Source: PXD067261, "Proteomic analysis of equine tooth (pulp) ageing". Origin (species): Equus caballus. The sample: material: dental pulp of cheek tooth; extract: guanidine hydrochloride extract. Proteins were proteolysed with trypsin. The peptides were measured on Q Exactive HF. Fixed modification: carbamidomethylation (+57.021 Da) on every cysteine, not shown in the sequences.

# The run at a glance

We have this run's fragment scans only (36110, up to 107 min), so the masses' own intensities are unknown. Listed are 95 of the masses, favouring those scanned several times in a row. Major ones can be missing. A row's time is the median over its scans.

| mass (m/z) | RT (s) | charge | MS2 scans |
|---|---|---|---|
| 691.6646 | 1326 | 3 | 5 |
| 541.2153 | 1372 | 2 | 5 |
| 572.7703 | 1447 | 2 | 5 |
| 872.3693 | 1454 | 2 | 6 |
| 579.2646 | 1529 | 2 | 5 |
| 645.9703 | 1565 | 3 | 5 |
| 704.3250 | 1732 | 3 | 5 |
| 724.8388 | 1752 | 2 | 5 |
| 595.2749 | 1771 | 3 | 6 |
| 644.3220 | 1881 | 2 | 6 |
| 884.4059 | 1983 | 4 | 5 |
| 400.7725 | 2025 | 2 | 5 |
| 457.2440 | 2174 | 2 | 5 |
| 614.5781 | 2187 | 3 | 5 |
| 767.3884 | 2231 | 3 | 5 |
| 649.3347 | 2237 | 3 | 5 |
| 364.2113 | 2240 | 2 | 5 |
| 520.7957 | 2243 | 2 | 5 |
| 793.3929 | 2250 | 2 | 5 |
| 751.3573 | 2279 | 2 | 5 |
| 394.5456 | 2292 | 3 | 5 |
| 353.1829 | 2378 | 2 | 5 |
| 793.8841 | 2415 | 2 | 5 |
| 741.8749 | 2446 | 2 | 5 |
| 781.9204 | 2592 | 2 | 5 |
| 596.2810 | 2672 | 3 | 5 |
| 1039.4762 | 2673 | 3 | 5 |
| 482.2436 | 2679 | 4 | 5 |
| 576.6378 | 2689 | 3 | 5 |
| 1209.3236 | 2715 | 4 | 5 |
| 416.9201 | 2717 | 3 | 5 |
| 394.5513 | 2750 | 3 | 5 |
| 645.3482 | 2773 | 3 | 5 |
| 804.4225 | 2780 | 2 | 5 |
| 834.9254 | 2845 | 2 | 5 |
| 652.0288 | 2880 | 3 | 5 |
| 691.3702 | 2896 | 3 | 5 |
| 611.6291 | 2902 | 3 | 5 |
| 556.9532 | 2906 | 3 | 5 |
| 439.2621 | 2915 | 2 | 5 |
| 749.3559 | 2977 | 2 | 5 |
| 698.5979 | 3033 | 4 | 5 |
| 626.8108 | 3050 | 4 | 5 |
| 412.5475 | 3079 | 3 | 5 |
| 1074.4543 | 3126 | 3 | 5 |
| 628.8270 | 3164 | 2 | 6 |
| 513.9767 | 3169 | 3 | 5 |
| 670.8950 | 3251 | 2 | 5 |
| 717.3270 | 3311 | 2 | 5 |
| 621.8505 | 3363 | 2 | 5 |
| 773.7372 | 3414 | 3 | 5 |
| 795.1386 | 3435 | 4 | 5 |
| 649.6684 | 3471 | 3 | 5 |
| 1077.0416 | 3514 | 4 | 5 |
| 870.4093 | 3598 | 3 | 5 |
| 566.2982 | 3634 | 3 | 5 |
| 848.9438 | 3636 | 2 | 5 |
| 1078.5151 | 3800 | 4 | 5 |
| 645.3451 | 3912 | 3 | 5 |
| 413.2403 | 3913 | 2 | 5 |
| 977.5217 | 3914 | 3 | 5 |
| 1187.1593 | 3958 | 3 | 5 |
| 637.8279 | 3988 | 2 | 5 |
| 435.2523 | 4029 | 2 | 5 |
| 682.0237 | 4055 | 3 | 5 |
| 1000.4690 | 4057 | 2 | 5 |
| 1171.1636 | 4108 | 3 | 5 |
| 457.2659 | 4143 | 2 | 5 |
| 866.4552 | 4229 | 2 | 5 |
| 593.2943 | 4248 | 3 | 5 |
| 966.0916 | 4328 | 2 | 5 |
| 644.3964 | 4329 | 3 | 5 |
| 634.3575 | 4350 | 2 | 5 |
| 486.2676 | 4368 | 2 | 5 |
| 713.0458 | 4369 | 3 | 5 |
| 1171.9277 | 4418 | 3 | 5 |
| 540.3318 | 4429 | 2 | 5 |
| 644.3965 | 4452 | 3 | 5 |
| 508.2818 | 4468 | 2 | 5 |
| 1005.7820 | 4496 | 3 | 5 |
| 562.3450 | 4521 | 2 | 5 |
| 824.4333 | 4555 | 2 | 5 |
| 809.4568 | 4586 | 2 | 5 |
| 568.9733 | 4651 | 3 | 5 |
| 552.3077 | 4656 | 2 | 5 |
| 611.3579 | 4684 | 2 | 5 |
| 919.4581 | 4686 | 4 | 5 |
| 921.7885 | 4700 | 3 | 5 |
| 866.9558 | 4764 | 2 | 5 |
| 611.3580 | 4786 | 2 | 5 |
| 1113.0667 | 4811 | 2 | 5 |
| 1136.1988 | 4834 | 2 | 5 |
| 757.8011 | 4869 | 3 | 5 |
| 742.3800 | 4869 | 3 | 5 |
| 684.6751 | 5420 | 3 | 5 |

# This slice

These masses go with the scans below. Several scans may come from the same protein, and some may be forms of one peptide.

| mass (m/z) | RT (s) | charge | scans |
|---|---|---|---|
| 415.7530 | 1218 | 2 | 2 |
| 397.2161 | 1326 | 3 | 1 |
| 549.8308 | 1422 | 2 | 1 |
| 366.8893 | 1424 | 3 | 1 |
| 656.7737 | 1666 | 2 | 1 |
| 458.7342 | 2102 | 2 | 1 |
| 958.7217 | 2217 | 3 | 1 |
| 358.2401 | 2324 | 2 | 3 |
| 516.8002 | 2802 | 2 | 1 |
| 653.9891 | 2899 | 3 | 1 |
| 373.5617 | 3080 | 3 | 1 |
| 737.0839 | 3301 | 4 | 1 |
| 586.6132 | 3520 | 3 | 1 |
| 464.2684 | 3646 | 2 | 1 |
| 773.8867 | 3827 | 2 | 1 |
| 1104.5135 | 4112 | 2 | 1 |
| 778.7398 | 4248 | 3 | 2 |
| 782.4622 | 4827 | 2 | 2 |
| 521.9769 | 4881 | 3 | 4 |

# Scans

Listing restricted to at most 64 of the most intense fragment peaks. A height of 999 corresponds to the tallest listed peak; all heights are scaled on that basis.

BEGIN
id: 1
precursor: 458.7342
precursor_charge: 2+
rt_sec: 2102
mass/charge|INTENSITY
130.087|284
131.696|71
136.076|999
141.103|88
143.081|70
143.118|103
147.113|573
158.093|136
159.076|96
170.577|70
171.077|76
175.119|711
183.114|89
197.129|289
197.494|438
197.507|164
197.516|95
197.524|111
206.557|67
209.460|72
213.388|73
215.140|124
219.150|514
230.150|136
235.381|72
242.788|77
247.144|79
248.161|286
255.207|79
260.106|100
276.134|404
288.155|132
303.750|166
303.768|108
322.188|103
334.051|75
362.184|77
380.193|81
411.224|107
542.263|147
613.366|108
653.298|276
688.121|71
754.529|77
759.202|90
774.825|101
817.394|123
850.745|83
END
Fragment assignments:
- y(1) +K, 147.113
- y(2) +T, 248.161
- y(3) +Y, 411.224
- y(4) +M, 542.263
- y(6) +FQ, 817.394
- b(2) +VF, 247.144
- y(1)-NH3, 130.087
- y(2)-H2O, 230.150
- y(5)-NH3, 653.298
- a(2), 219.150
- int(QM), 260.106
- int(FQ), 276.134
- immonium Y, 136.076
Putative peptide: VFQMYTK (99%)

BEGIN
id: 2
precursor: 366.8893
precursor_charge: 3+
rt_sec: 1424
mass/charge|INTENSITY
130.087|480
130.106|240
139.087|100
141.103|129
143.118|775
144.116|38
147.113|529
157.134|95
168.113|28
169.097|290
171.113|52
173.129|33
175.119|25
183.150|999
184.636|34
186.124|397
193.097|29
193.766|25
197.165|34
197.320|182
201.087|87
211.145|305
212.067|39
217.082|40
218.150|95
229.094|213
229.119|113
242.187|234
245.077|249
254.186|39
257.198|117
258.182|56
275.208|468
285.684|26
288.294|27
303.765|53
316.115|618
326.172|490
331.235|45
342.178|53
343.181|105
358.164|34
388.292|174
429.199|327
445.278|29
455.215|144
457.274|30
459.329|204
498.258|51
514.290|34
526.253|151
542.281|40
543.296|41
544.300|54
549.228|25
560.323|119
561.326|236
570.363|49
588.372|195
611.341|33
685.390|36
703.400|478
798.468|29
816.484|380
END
Fragment assignments:
- y(1) +K, 147.113
- y(2) +K, 275.208
- y(3) +L, 388.292
- y(4) +A, 459.329
- y(5) +E, 588.372
- y(6) +D, 703.400
- y(7) +L, 816.484
- y(8)²⁺ +P, 457.274
- b(2) +GK, 186.124
- y(1)-NH3, 130.087
- y(2)-H2O, 257.198
- y(2)-NH3, 258.182
- y(5)-H2O, 570.363
- y(5)-H2O²⁺, 285.684
- y(6)-H2O, 685.390
- y(7)-H2O, 798.468
- b(2)-H2O, 168.113
- b(2)-NH3, 169.097
- int(DEA), 316.115
- int(PLD), 326.172
- int(LDE), 358.164
- int(LDEA), 429.199
- int(PLDE), 455.215
- int(PLDEA), 526.253
Putative peptide: GKPLDEALKK (99%)

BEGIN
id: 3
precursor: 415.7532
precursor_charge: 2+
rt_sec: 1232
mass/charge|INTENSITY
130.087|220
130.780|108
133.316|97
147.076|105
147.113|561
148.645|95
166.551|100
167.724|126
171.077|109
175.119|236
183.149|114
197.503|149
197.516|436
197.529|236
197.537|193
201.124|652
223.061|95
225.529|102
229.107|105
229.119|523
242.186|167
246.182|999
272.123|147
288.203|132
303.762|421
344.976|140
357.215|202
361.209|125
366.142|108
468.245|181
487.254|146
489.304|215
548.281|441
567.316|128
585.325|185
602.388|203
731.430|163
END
Fragment assignments:
- y(1) +K, 147.113
- y(2) +V, 246.182
- y(3) +D, 361.209
- y(4) +K, 489.304
- y(5) +I, 602.388
- y(6) +E, 731.430
- b(2) +VE, 229.119
- b(5) +IKD, 585.325
- y(1)-NH3, 130.087
- y(6)-H2O²⁺, 357.215
- b(5)-H2O, 567.316
- a(2), 201.124
- int(IK), 242.186
Putative peptide: VEIKDVK (99%)

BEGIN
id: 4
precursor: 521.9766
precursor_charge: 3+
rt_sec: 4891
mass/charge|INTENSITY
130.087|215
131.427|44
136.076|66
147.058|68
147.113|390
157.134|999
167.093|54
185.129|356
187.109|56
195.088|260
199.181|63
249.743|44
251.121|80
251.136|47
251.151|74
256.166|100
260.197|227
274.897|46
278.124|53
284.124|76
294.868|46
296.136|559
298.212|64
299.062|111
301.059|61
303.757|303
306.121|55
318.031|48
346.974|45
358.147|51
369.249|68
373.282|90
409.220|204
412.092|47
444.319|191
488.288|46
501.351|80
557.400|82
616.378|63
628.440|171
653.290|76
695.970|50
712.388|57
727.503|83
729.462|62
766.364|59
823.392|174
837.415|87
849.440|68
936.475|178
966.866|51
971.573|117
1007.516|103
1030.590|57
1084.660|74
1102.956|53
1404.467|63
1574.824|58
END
Fragment assignments:
- y(1) +K, 147.113
- y(2) +L, 260.197
- y(3) +L, 373.282
- y(4) +A, 444.319
- y(5) +L, 557.400
- y(6) +A, 628.440
- y(7) +V, 727.503
- y(9) +ED, 971.573
- y(10) +L, 1084.660
- b(2) +AL, 185.129
- b(8), 837.415
- b(9) +V, 936.475
- b(10) +A, 1007.516
- y(1)-NH3, 130.087
- a(2), 157.134
- int(GH-CO), 167.093
- int(GH), 195.088
- int(HL), 251.151
- int(ALA), 256.166
- int(TGH-H2O), 278.124
- int(TGH), 296.136
- int(LAL), 298.212
- int(ALAL), 369.249
- int(LTGH), 409.220
Putative peptide: ALTGHLEDVALALLK (99%)

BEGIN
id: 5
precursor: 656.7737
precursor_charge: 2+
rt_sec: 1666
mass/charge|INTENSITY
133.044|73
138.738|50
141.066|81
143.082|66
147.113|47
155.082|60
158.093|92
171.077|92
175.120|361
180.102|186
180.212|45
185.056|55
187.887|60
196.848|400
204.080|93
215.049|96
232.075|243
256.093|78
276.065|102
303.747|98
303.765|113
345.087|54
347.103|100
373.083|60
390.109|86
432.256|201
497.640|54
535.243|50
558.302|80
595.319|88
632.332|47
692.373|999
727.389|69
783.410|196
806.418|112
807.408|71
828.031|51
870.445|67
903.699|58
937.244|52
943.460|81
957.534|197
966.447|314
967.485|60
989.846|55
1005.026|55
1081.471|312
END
Fragment assignments:
- y(1) +R, 175.120
- y(4) +GTV, 432.256
- y(5) +Y, 595.319
- y(6) +P, 692.373
- y(7) +N, 806.418
- y(8) +C, 966.447
- y(9) +D, 1081.471
- b(2) +AC, 232.075
- b(3) +D, 347.103
- y(1)-NH3, 158.093
- a(2), 204.080
- int(CD), 276.065
- int(DCN), 390.109
- immonium C(cam), 133.044
Putative peptide: ACDCNPYGTVR (99%)

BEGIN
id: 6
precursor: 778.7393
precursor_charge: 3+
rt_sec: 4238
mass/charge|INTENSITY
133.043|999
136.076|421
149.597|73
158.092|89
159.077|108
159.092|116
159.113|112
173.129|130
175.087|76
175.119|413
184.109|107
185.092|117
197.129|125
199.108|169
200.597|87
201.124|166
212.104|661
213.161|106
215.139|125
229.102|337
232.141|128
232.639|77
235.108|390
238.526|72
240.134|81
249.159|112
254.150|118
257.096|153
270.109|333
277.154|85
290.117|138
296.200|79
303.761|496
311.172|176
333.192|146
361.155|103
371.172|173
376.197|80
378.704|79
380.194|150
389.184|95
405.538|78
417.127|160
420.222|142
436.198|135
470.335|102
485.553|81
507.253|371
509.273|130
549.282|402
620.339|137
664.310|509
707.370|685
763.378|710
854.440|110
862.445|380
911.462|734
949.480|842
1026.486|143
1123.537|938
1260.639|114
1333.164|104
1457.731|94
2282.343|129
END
Fragment assignments:
- y(1) +R, 175.119
- y(3) +TC, 436.198
- y(4) +L, 549.282
- y(5) +D, 664.310
- y(6) +V, 763.378
- y(7) +V, 862.445
- y(8) +S, 949.480
- y(11) +PDV, 1260.639
- b(2) +LT, 215.139
- y(1)-NH3, 158.092
- b(2)-H2O, 197.129
- b(3)-H2O, 254.150
- int(TGM), 290.117
- int(TGMA), 361.155
- immonium C(cam), 133.043
Putative peptide: LTGMAFRVPTPDVSVVDLTCR (90%)
Further peaks fit a co-eluting peptide: CLCPDGFSLSSTGR, charge 2, m/z 778.85; its peaks: y(2) 232.141, y(4) 420.222, y(5) 507.253, y(6) 620.339, y(7) 707.370, y(8) 854.440, y(9) 911.462, y(10) 1026.486, y(11) 1123.537

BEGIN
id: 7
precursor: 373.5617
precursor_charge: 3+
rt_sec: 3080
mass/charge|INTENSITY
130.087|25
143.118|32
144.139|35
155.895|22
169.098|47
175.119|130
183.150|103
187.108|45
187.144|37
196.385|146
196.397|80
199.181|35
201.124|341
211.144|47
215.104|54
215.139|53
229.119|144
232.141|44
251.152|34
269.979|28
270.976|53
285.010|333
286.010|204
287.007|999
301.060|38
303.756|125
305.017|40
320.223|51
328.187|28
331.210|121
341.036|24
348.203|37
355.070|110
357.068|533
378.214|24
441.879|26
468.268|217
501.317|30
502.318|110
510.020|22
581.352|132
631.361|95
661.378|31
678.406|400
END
Fragment assignments:
- y(1) +R, 175.119
- y(2) +G, 232.141
- y(3) +V, 331.210
- y(4) +H, 468.268
- y(5) +L, 581.352
- y(6) +P, 678.406
- b(2) +VD, 215.104
- b(3) +L, 328.187
- y(6)-NH3, 661.378
- a(2), 187.108
- int(PLH), 348.203
Putative peptide: VDLLPLHVGR (99%)

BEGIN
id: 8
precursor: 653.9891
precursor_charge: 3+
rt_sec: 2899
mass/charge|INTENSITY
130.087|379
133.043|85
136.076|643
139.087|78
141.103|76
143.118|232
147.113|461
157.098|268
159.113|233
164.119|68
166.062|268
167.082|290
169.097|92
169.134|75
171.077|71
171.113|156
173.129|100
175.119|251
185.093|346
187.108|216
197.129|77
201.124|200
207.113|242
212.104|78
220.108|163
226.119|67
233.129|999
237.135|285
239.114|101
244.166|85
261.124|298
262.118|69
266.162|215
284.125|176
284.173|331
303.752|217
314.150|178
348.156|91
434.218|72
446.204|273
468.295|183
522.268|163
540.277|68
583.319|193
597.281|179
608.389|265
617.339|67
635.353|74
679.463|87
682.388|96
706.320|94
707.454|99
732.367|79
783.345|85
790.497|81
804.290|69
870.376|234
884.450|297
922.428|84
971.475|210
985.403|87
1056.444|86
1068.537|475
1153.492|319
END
Fragment assignments:
- y(1) +K, 147.113
- y(2) +H, 284.173
- y(4) +AL, 468.295
- y(5) +D, 583.319
- y(6) +V, 682.388
- y(8) +SD, 884.450
- y(9) +S, 971.475
- y(10) +P, 1068.537
- b(2) +VS, 187.108
- y(1)-NH3, 130.087
- y(2)-H2O, 266.162
- y(8)-NH3²⁺, 434.218
- y(17)-NH3²⁺, 922.428
- b(2)-H2O, 169.097
- a(2), 159.113
- int(SPY), 348.156
- int(PSFN), 446.204
- int(PYPSFN), 706.320
- immonium Y, 136.076
Putative peptide: VSPYPSFNPSSDVDALHK (99%)

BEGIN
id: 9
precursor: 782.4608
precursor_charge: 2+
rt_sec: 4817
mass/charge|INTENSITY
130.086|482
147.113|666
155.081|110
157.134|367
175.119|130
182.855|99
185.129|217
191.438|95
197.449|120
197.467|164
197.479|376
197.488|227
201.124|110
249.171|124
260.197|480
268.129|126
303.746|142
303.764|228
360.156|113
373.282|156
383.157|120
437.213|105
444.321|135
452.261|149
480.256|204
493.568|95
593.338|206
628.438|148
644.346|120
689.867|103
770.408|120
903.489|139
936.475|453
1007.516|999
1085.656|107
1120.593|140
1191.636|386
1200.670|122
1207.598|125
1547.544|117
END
The same neutral mass as scan 4, at another charge. The peaks in common include scan 4's b(2), b(9), b(10), y(1), y(2), y(3), y(4) and y(6).
Fragment assignments:
- y(1) +K, 147.113
- y(2) +L, 260.197
- y(3) +L, 373.282
- y(4) +A, 444.321
- y(6) +AL, 628.438
- b(2) +AL, 185.129
- b(5) +TGH, 480.256
- b(6) +L, 593.338
- b(9) +EDV, 936.475
- b(10) +A, 1007.516
- b(11) +L, 1120.593
- b(12) +A, 1191.636
- y(1)-NH3, 130.086
- a(2), 157.134
- a(5), 452.261
- int(GHLE), 437.213
Putative peptide: ALTGHLEDVALALLK (99%)

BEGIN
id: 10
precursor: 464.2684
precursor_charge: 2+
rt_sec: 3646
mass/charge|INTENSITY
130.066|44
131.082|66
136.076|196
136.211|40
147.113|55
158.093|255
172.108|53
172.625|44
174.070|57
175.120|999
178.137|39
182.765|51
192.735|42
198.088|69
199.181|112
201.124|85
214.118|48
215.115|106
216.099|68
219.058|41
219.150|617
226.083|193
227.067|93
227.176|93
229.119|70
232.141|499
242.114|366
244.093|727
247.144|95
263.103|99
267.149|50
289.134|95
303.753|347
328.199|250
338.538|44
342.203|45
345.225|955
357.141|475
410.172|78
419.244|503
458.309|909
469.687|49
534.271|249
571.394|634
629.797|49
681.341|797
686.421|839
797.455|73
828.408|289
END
Fragment assignments:
- y(1) +R, 175.120
- y(2) +G, 232.141
- y(3) +L, 345.225
- y(4) +I, 458.309
- y(5) +L, 571.394
- y(6) +D, 686.421
- b(2) +(ac)-AQ, 242.114
- b(3) +D, 357.141
- y(1)-NH3, 158.093
- y(2)-NH3, 215.115
- y(3)-NH3, 328.199
- y(7)-NH3, 797.455
- a(2), 214.118
- int(LI-CO), 199.181
- int(DL-CO), 201.124
- int(QD-CO), 216.099
- int(LI), 227.176
- int(DL), 229.119
- int(QD), 244.093
- int(DLI), 342.203
Putative peptide: (ac)-AQDLILGR (99%)
Further peaks fit a co-eluting peptide: VFFDLMR, charge 2, m/z 464.24; its peaks: b(2) 247.144, y(3) 419.244, y(4) 534.271, y(5) 681.341, y(6) 828.408

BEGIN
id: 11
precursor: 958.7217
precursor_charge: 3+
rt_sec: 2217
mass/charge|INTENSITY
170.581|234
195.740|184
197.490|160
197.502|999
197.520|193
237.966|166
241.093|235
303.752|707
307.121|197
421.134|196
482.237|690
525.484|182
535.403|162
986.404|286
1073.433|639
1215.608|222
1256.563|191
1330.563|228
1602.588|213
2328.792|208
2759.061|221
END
Fragment assignments:
- y(4), 482.237
- y(8), 986.404
- y(9) +S, 1073.433
- y(12) +GSL, 1330.563
- b(3)-H2O, 241.093
Putative peptide: GNSEACSPCHCSPVGSLSTQCDSYGR as its M+1 isotope (60%)

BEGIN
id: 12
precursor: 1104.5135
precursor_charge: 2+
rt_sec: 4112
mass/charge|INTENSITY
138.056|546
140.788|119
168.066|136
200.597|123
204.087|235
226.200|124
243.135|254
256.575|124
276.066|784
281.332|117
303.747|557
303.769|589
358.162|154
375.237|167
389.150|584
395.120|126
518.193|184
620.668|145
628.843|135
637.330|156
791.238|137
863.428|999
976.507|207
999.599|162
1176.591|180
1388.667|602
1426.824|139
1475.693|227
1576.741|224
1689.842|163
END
Fragment assignments:
- y(3) +LSR, 375.237
- y(5) +FD, 637.330
- y(7) +PE, 863.428
- y(8) +I, 976.507
- y(10) +AE, 1176.591
- y(12) +PD, 1388.667
- y(13) +S, 1475.693
- y(14) +T, 1576.741
- y(15) +L, 1689.842
- b(2) +CD, 276.066
- b(3) +L, 389.150
- b(4) +E, 518.193
- int(LE), 243.135
- int(DLE), 358.162
Putative peptide: CDLELTSPDAEIPEFDLSR as its M+1 isotope (99%)

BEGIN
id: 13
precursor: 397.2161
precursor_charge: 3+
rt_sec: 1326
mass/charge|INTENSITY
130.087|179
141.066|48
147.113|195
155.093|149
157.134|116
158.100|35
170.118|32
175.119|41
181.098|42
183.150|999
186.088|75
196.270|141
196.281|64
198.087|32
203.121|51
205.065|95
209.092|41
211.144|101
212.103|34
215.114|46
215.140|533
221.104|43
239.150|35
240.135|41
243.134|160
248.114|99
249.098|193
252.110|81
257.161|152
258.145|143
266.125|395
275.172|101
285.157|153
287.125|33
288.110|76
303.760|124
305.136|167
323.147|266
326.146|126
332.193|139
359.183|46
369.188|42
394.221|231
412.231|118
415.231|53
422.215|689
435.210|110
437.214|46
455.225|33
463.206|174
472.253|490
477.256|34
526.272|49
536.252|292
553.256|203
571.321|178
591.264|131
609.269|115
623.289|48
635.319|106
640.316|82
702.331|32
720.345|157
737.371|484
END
Fragment assignments:
- y(1) +K, 147.113
- y(2) +Q, 275.172
- y(3) +H, 412.231
- y(4) +N, 526.272
- y(5) +N, 640.316
- y(6) +P, 737.371
- y(6)²⁺, 369.188
- b(2) +IE, 243.134
- y(1)-NH3, 130.087
- y(2)-H2O, 257.161
- y(2)-NH3, 258.145
- y(3)-H2O, 394.221
- y(5)-NH3, 623.289
- y(6)-NH3, 720.345
- a(2), 215.140
- int(PNN), 326.146
- int(PNNH), 463.206
- int(PNNHQ), 591.264
Putative peptide: IEPIPNNHQK (99%)

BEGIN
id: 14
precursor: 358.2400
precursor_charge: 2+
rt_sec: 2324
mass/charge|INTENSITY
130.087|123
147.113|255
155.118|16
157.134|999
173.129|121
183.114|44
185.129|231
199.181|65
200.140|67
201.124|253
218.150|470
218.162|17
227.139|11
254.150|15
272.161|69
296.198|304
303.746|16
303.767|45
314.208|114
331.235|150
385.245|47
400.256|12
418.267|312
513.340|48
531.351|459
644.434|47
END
Fragment assignments:
- y(1) +K, 147.113
- y(2) +A, 218.150
- y(3) +L, 331.235
- y(4) +S, 418.267
- y(5) +L, 531.351
- y(6) +L, 644.434
- b(2) +AL, 185.129
- b(4) +LS, 385.245
- y(1)-NH3, 130.087
- y(2)-H2O, 200.140
- y(2)-NH3, 201.124
- y(3)-NH3, 314.208
- y(4)-H2O, 400.256
- y(5)-H2O, 513.340
- a(2), 157.134
- int(SLA-H2O), 254.150
- int(SLA), 272.161
Putative peptide: ALLSLAK (99%)

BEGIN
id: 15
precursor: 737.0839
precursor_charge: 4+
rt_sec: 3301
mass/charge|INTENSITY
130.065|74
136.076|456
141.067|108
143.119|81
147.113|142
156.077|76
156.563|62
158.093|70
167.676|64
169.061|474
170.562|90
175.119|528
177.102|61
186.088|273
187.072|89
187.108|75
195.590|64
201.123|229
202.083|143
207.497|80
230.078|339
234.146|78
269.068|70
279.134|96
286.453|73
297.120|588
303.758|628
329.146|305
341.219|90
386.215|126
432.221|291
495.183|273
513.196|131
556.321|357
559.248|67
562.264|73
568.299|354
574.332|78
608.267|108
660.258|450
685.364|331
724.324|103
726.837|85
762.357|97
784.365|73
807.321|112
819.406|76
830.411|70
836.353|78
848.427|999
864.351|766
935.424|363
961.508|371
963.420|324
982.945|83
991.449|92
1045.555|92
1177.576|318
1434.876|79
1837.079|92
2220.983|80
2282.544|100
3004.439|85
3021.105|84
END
Fragment assignments:
- y(1) +R, 175.119
- y(4) +AGE, 432.221
- y(6) +YE, 724.324
- y(10)²⁺, 568.299
- y(13)²⁺ +DSD, 726.837
- y(14)²⁺ +A, 762.357
- b(6), 660.258
- b(7) +F, 807.321
- b(8) +G, 864.351
- b(9) +V, 963.420
- y(1)-NH3, 158.093
- y(7)-H2O, 819.406
- b(3)-H2O²⁺, 156.077
- a(8), 836.353
- a(9), 935.424
- int(VND), 329.146
- immonium Y, 136.076
Putative peptide: GDRSEDFGVNDDLADSDARALYEAGER as its M+2 isotope (85%)

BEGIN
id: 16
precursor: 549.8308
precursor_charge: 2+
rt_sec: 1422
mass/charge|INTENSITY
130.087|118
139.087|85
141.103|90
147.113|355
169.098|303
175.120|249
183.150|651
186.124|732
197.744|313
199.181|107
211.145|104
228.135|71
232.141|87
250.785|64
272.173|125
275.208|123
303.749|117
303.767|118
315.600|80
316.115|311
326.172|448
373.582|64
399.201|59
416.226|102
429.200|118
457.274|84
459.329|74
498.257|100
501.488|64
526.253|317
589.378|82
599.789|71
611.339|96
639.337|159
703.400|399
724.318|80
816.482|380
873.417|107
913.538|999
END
The same neutral mass as scan 2, in a different charge state and at about the same time. The peaks in common include scan 2's b(2), y(1), y(2), y(4), y(6), y(7) and y(8)²⁺.
Fragment assignments:
- y(1) +K, 147.113
- y(2) +K, 275.208
- y(4) +AL, 459.329
- y(6) +DE, 703.400
- y(7) +L, 816.482
- y(8) +P, 913.538
- y(8)²⁺, 457.274
- b(2) +GK, 186.124
- y(1)-NH3, 130.087
- b(2)-NH3, 169.098
- int(PL-CO), 183.150
- int(PL), 211.145
- int(DEA), 316.115
- int(PLD), 326.172
- int(LDEA), 429.200
- int(PLDEA), 526.253
- int(PLDEAL), 639.337
Putative peptide: GKPLDEALKK (99%)

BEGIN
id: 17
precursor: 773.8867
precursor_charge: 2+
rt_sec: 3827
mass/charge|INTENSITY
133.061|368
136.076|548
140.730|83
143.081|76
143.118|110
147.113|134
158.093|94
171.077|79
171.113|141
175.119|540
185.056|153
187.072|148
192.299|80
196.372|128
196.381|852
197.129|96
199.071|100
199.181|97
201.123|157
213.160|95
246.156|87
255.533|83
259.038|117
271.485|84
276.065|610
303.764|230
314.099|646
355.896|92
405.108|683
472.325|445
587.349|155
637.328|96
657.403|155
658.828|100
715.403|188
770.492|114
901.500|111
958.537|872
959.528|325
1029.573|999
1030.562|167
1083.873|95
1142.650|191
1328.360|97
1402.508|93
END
Fragment assignments:
- y(1) +R, 175.119
- y(2) +A, 246.156
- y(4) +LL, 472.325
- y(5) +D, 587.349
- y(6) +Q, 715.403
- y(8) +SV, 901.500
- y(9) +G, 958.537
- y(10) +A, 1029.573
- y(11) +L, 1142.650
- b(2) +DC, 276.065
- b(3) +E, 405.108
- y(1)-NH3, 158.093
Putative peptide: DCELAGSVQDLLAR (90%)

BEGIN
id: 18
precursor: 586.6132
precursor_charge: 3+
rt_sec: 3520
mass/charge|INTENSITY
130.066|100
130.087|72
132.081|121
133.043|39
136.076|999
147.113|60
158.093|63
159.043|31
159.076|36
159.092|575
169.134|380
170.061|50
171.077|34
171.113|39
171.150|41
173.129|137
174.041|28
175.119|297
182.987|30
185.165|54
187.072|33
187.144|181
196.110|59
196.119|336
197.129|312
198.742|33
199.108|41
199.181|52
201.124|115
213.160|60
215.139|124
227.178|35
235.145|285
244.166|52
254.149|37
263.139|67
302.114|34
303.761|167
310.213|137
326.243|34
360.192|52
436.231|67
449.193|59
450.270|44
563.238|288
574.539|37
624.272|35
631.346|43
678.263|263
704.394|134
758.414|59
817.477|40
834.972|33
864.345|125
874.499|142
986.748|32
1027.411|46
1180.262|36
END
Fragment assignments:
- y(1) +R, 175.119
- y(3) +CN, 449.193
- y(4) +N, 563.238
- y(5) +D, 678.263
- y(6) +W, 864.345
- y(7) +Y, 1027.411
- b(2) +VY, 263.139
- b(3) +P, 360.192
- y(1)-NH3, 158.093
- a(2), 235.145
- int(GT), 159.076
- int(PV-CO), 169.134
- int(LG), 171.113
- int(VL-CO), 185.165
- int(PV), 197.129
- int(VL), 213.160
- int(WD), 302.114
- int(PVL), 310.213
- int(PVLGTY), 631.346
- immonium C(cam), 133.043
- immonium Y, 136.076
- immonium W, 159.092
Putative peptide: VYPVLGTYWDNCNR as its M+1 isotope (99%)

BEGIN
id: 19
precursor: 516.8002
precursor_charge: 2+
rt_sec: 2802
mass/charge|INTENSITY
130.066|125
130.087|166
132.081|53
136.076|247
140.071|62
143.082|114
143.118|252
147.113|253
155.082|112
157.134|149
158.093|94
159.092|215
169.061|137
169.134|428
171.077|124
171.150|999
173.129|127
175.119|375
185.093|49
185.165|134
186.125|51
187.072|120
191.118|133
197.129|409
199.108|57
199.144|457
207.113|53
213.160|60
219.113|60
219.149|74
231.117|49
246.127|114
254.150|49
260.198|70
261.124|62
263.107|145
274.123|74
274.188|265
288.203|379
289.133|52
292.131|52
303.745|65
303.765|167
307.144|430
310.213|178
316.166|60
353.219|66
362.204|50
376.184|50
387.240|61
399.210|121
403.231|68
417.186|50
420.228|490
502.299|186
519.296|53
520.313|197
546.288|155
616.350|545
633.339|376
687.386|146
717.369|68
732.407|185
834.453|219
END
Fragment assignments:
- y(1) +K, 147.113
- y(2) +C, 307.144
- y(3) +I, 420.228
- y(4) +V, 519.296
- y(5) +P, 616.350
- y(6) +A, 687.386
- y(7) +F, 834.453
- b(2) +VV, 199.144
- y(1)-NH3, 130.087
- y(2)-H2O, 289.133
- a(2), 171.150
- int(PVI), 310.213
- int(FAP), 316.166
Putative peptide: VVFAPVICK (99%)
Further peaks fit a co-eluting peptide: EGLVMVEVR, charge 2, m/z 516.29; its peaks: y(1) 175.119, b(2) 187.072, y(2) 274.188, y(3) 403.231, y(4) 502.299, y(5) 633.339, y(6) 732.407

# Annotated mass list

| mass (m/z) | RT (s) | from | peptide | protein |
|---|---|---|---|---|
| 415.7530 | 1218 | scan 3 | VEIKDVK | STOM |
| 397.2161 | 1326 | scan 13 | IEPIPNNHQK | IGHM |
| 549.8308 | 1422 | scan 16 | GKPLDEALKK | ANXA1 |
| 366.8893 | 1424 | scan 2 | GKPLDEALKK | ANXA1 |
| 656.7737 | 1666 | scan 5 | ACDCNPYGTVR | LAMC1 |
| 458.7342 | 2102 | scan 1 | VFQMYTK | ANXA1 |
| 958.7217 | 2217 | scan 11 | GNSEACSPCHCSPVGSLSTQCDSYGR as its M+1 isotope (uncertain) | LAMC1, if the peptide is right |
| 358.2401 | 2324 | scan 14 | ALLSLAK | ANXA1 |
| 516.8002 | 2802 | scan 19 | VVFAPVICK | a variant or close relative of LTBP1 |
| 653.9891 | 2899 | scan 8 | VSPYPSFNPSSDVDALHK | ANXA1 |
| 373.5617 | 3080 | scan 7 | VDLLPLHVGR | TGM2 |
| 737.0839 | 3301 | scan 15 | GDRSEDFGVNDDLADSDARALYEAGER as its M+2 isotope | ANXA1 |
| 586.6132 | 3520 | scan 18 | VYPVLGTYWDNCNR as its M+1 isotope | TINAGL1 |
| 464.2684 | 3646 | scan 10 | (ac)-AQDLILGR | TGM2 |
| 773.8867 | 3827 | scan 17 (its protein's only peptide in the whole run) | DCELAGSVQDLLAR | TNN (rests on one peptide) |
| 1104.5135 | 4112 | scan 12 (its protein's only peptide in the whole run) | CDLELTSPDAEIPEFDLSR as its M+1 isotope | PTGIS (rests on one peptide) |
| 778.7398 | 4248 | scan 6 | LTGMAFRVPTPDVSVVDLTCR | GAPDH (or a close relative) |
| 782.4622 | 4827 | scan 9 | ALTGHLEDVALALLK | ANXA1 |
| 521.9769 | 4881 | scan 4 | ALTGHLEDVALALLK | ANXA1 |

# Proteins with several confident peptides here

- Scans 1, 2, 4, 8, 9, 14, 15 and 16: 6 peptides of Annexin A1 (ANXA1, Q8HZM6). These scans cover residues 36-53, 89-113, 179-212 and 236-242 of its 346 residues.
- Scans 7 and 10: 2 peptides of Protein-glutamine gamma-glutamyltransferase 2 (TGM2, A0A9L0SSX2). These scans cover residues 2-9 and 571-580 of its 606 residues.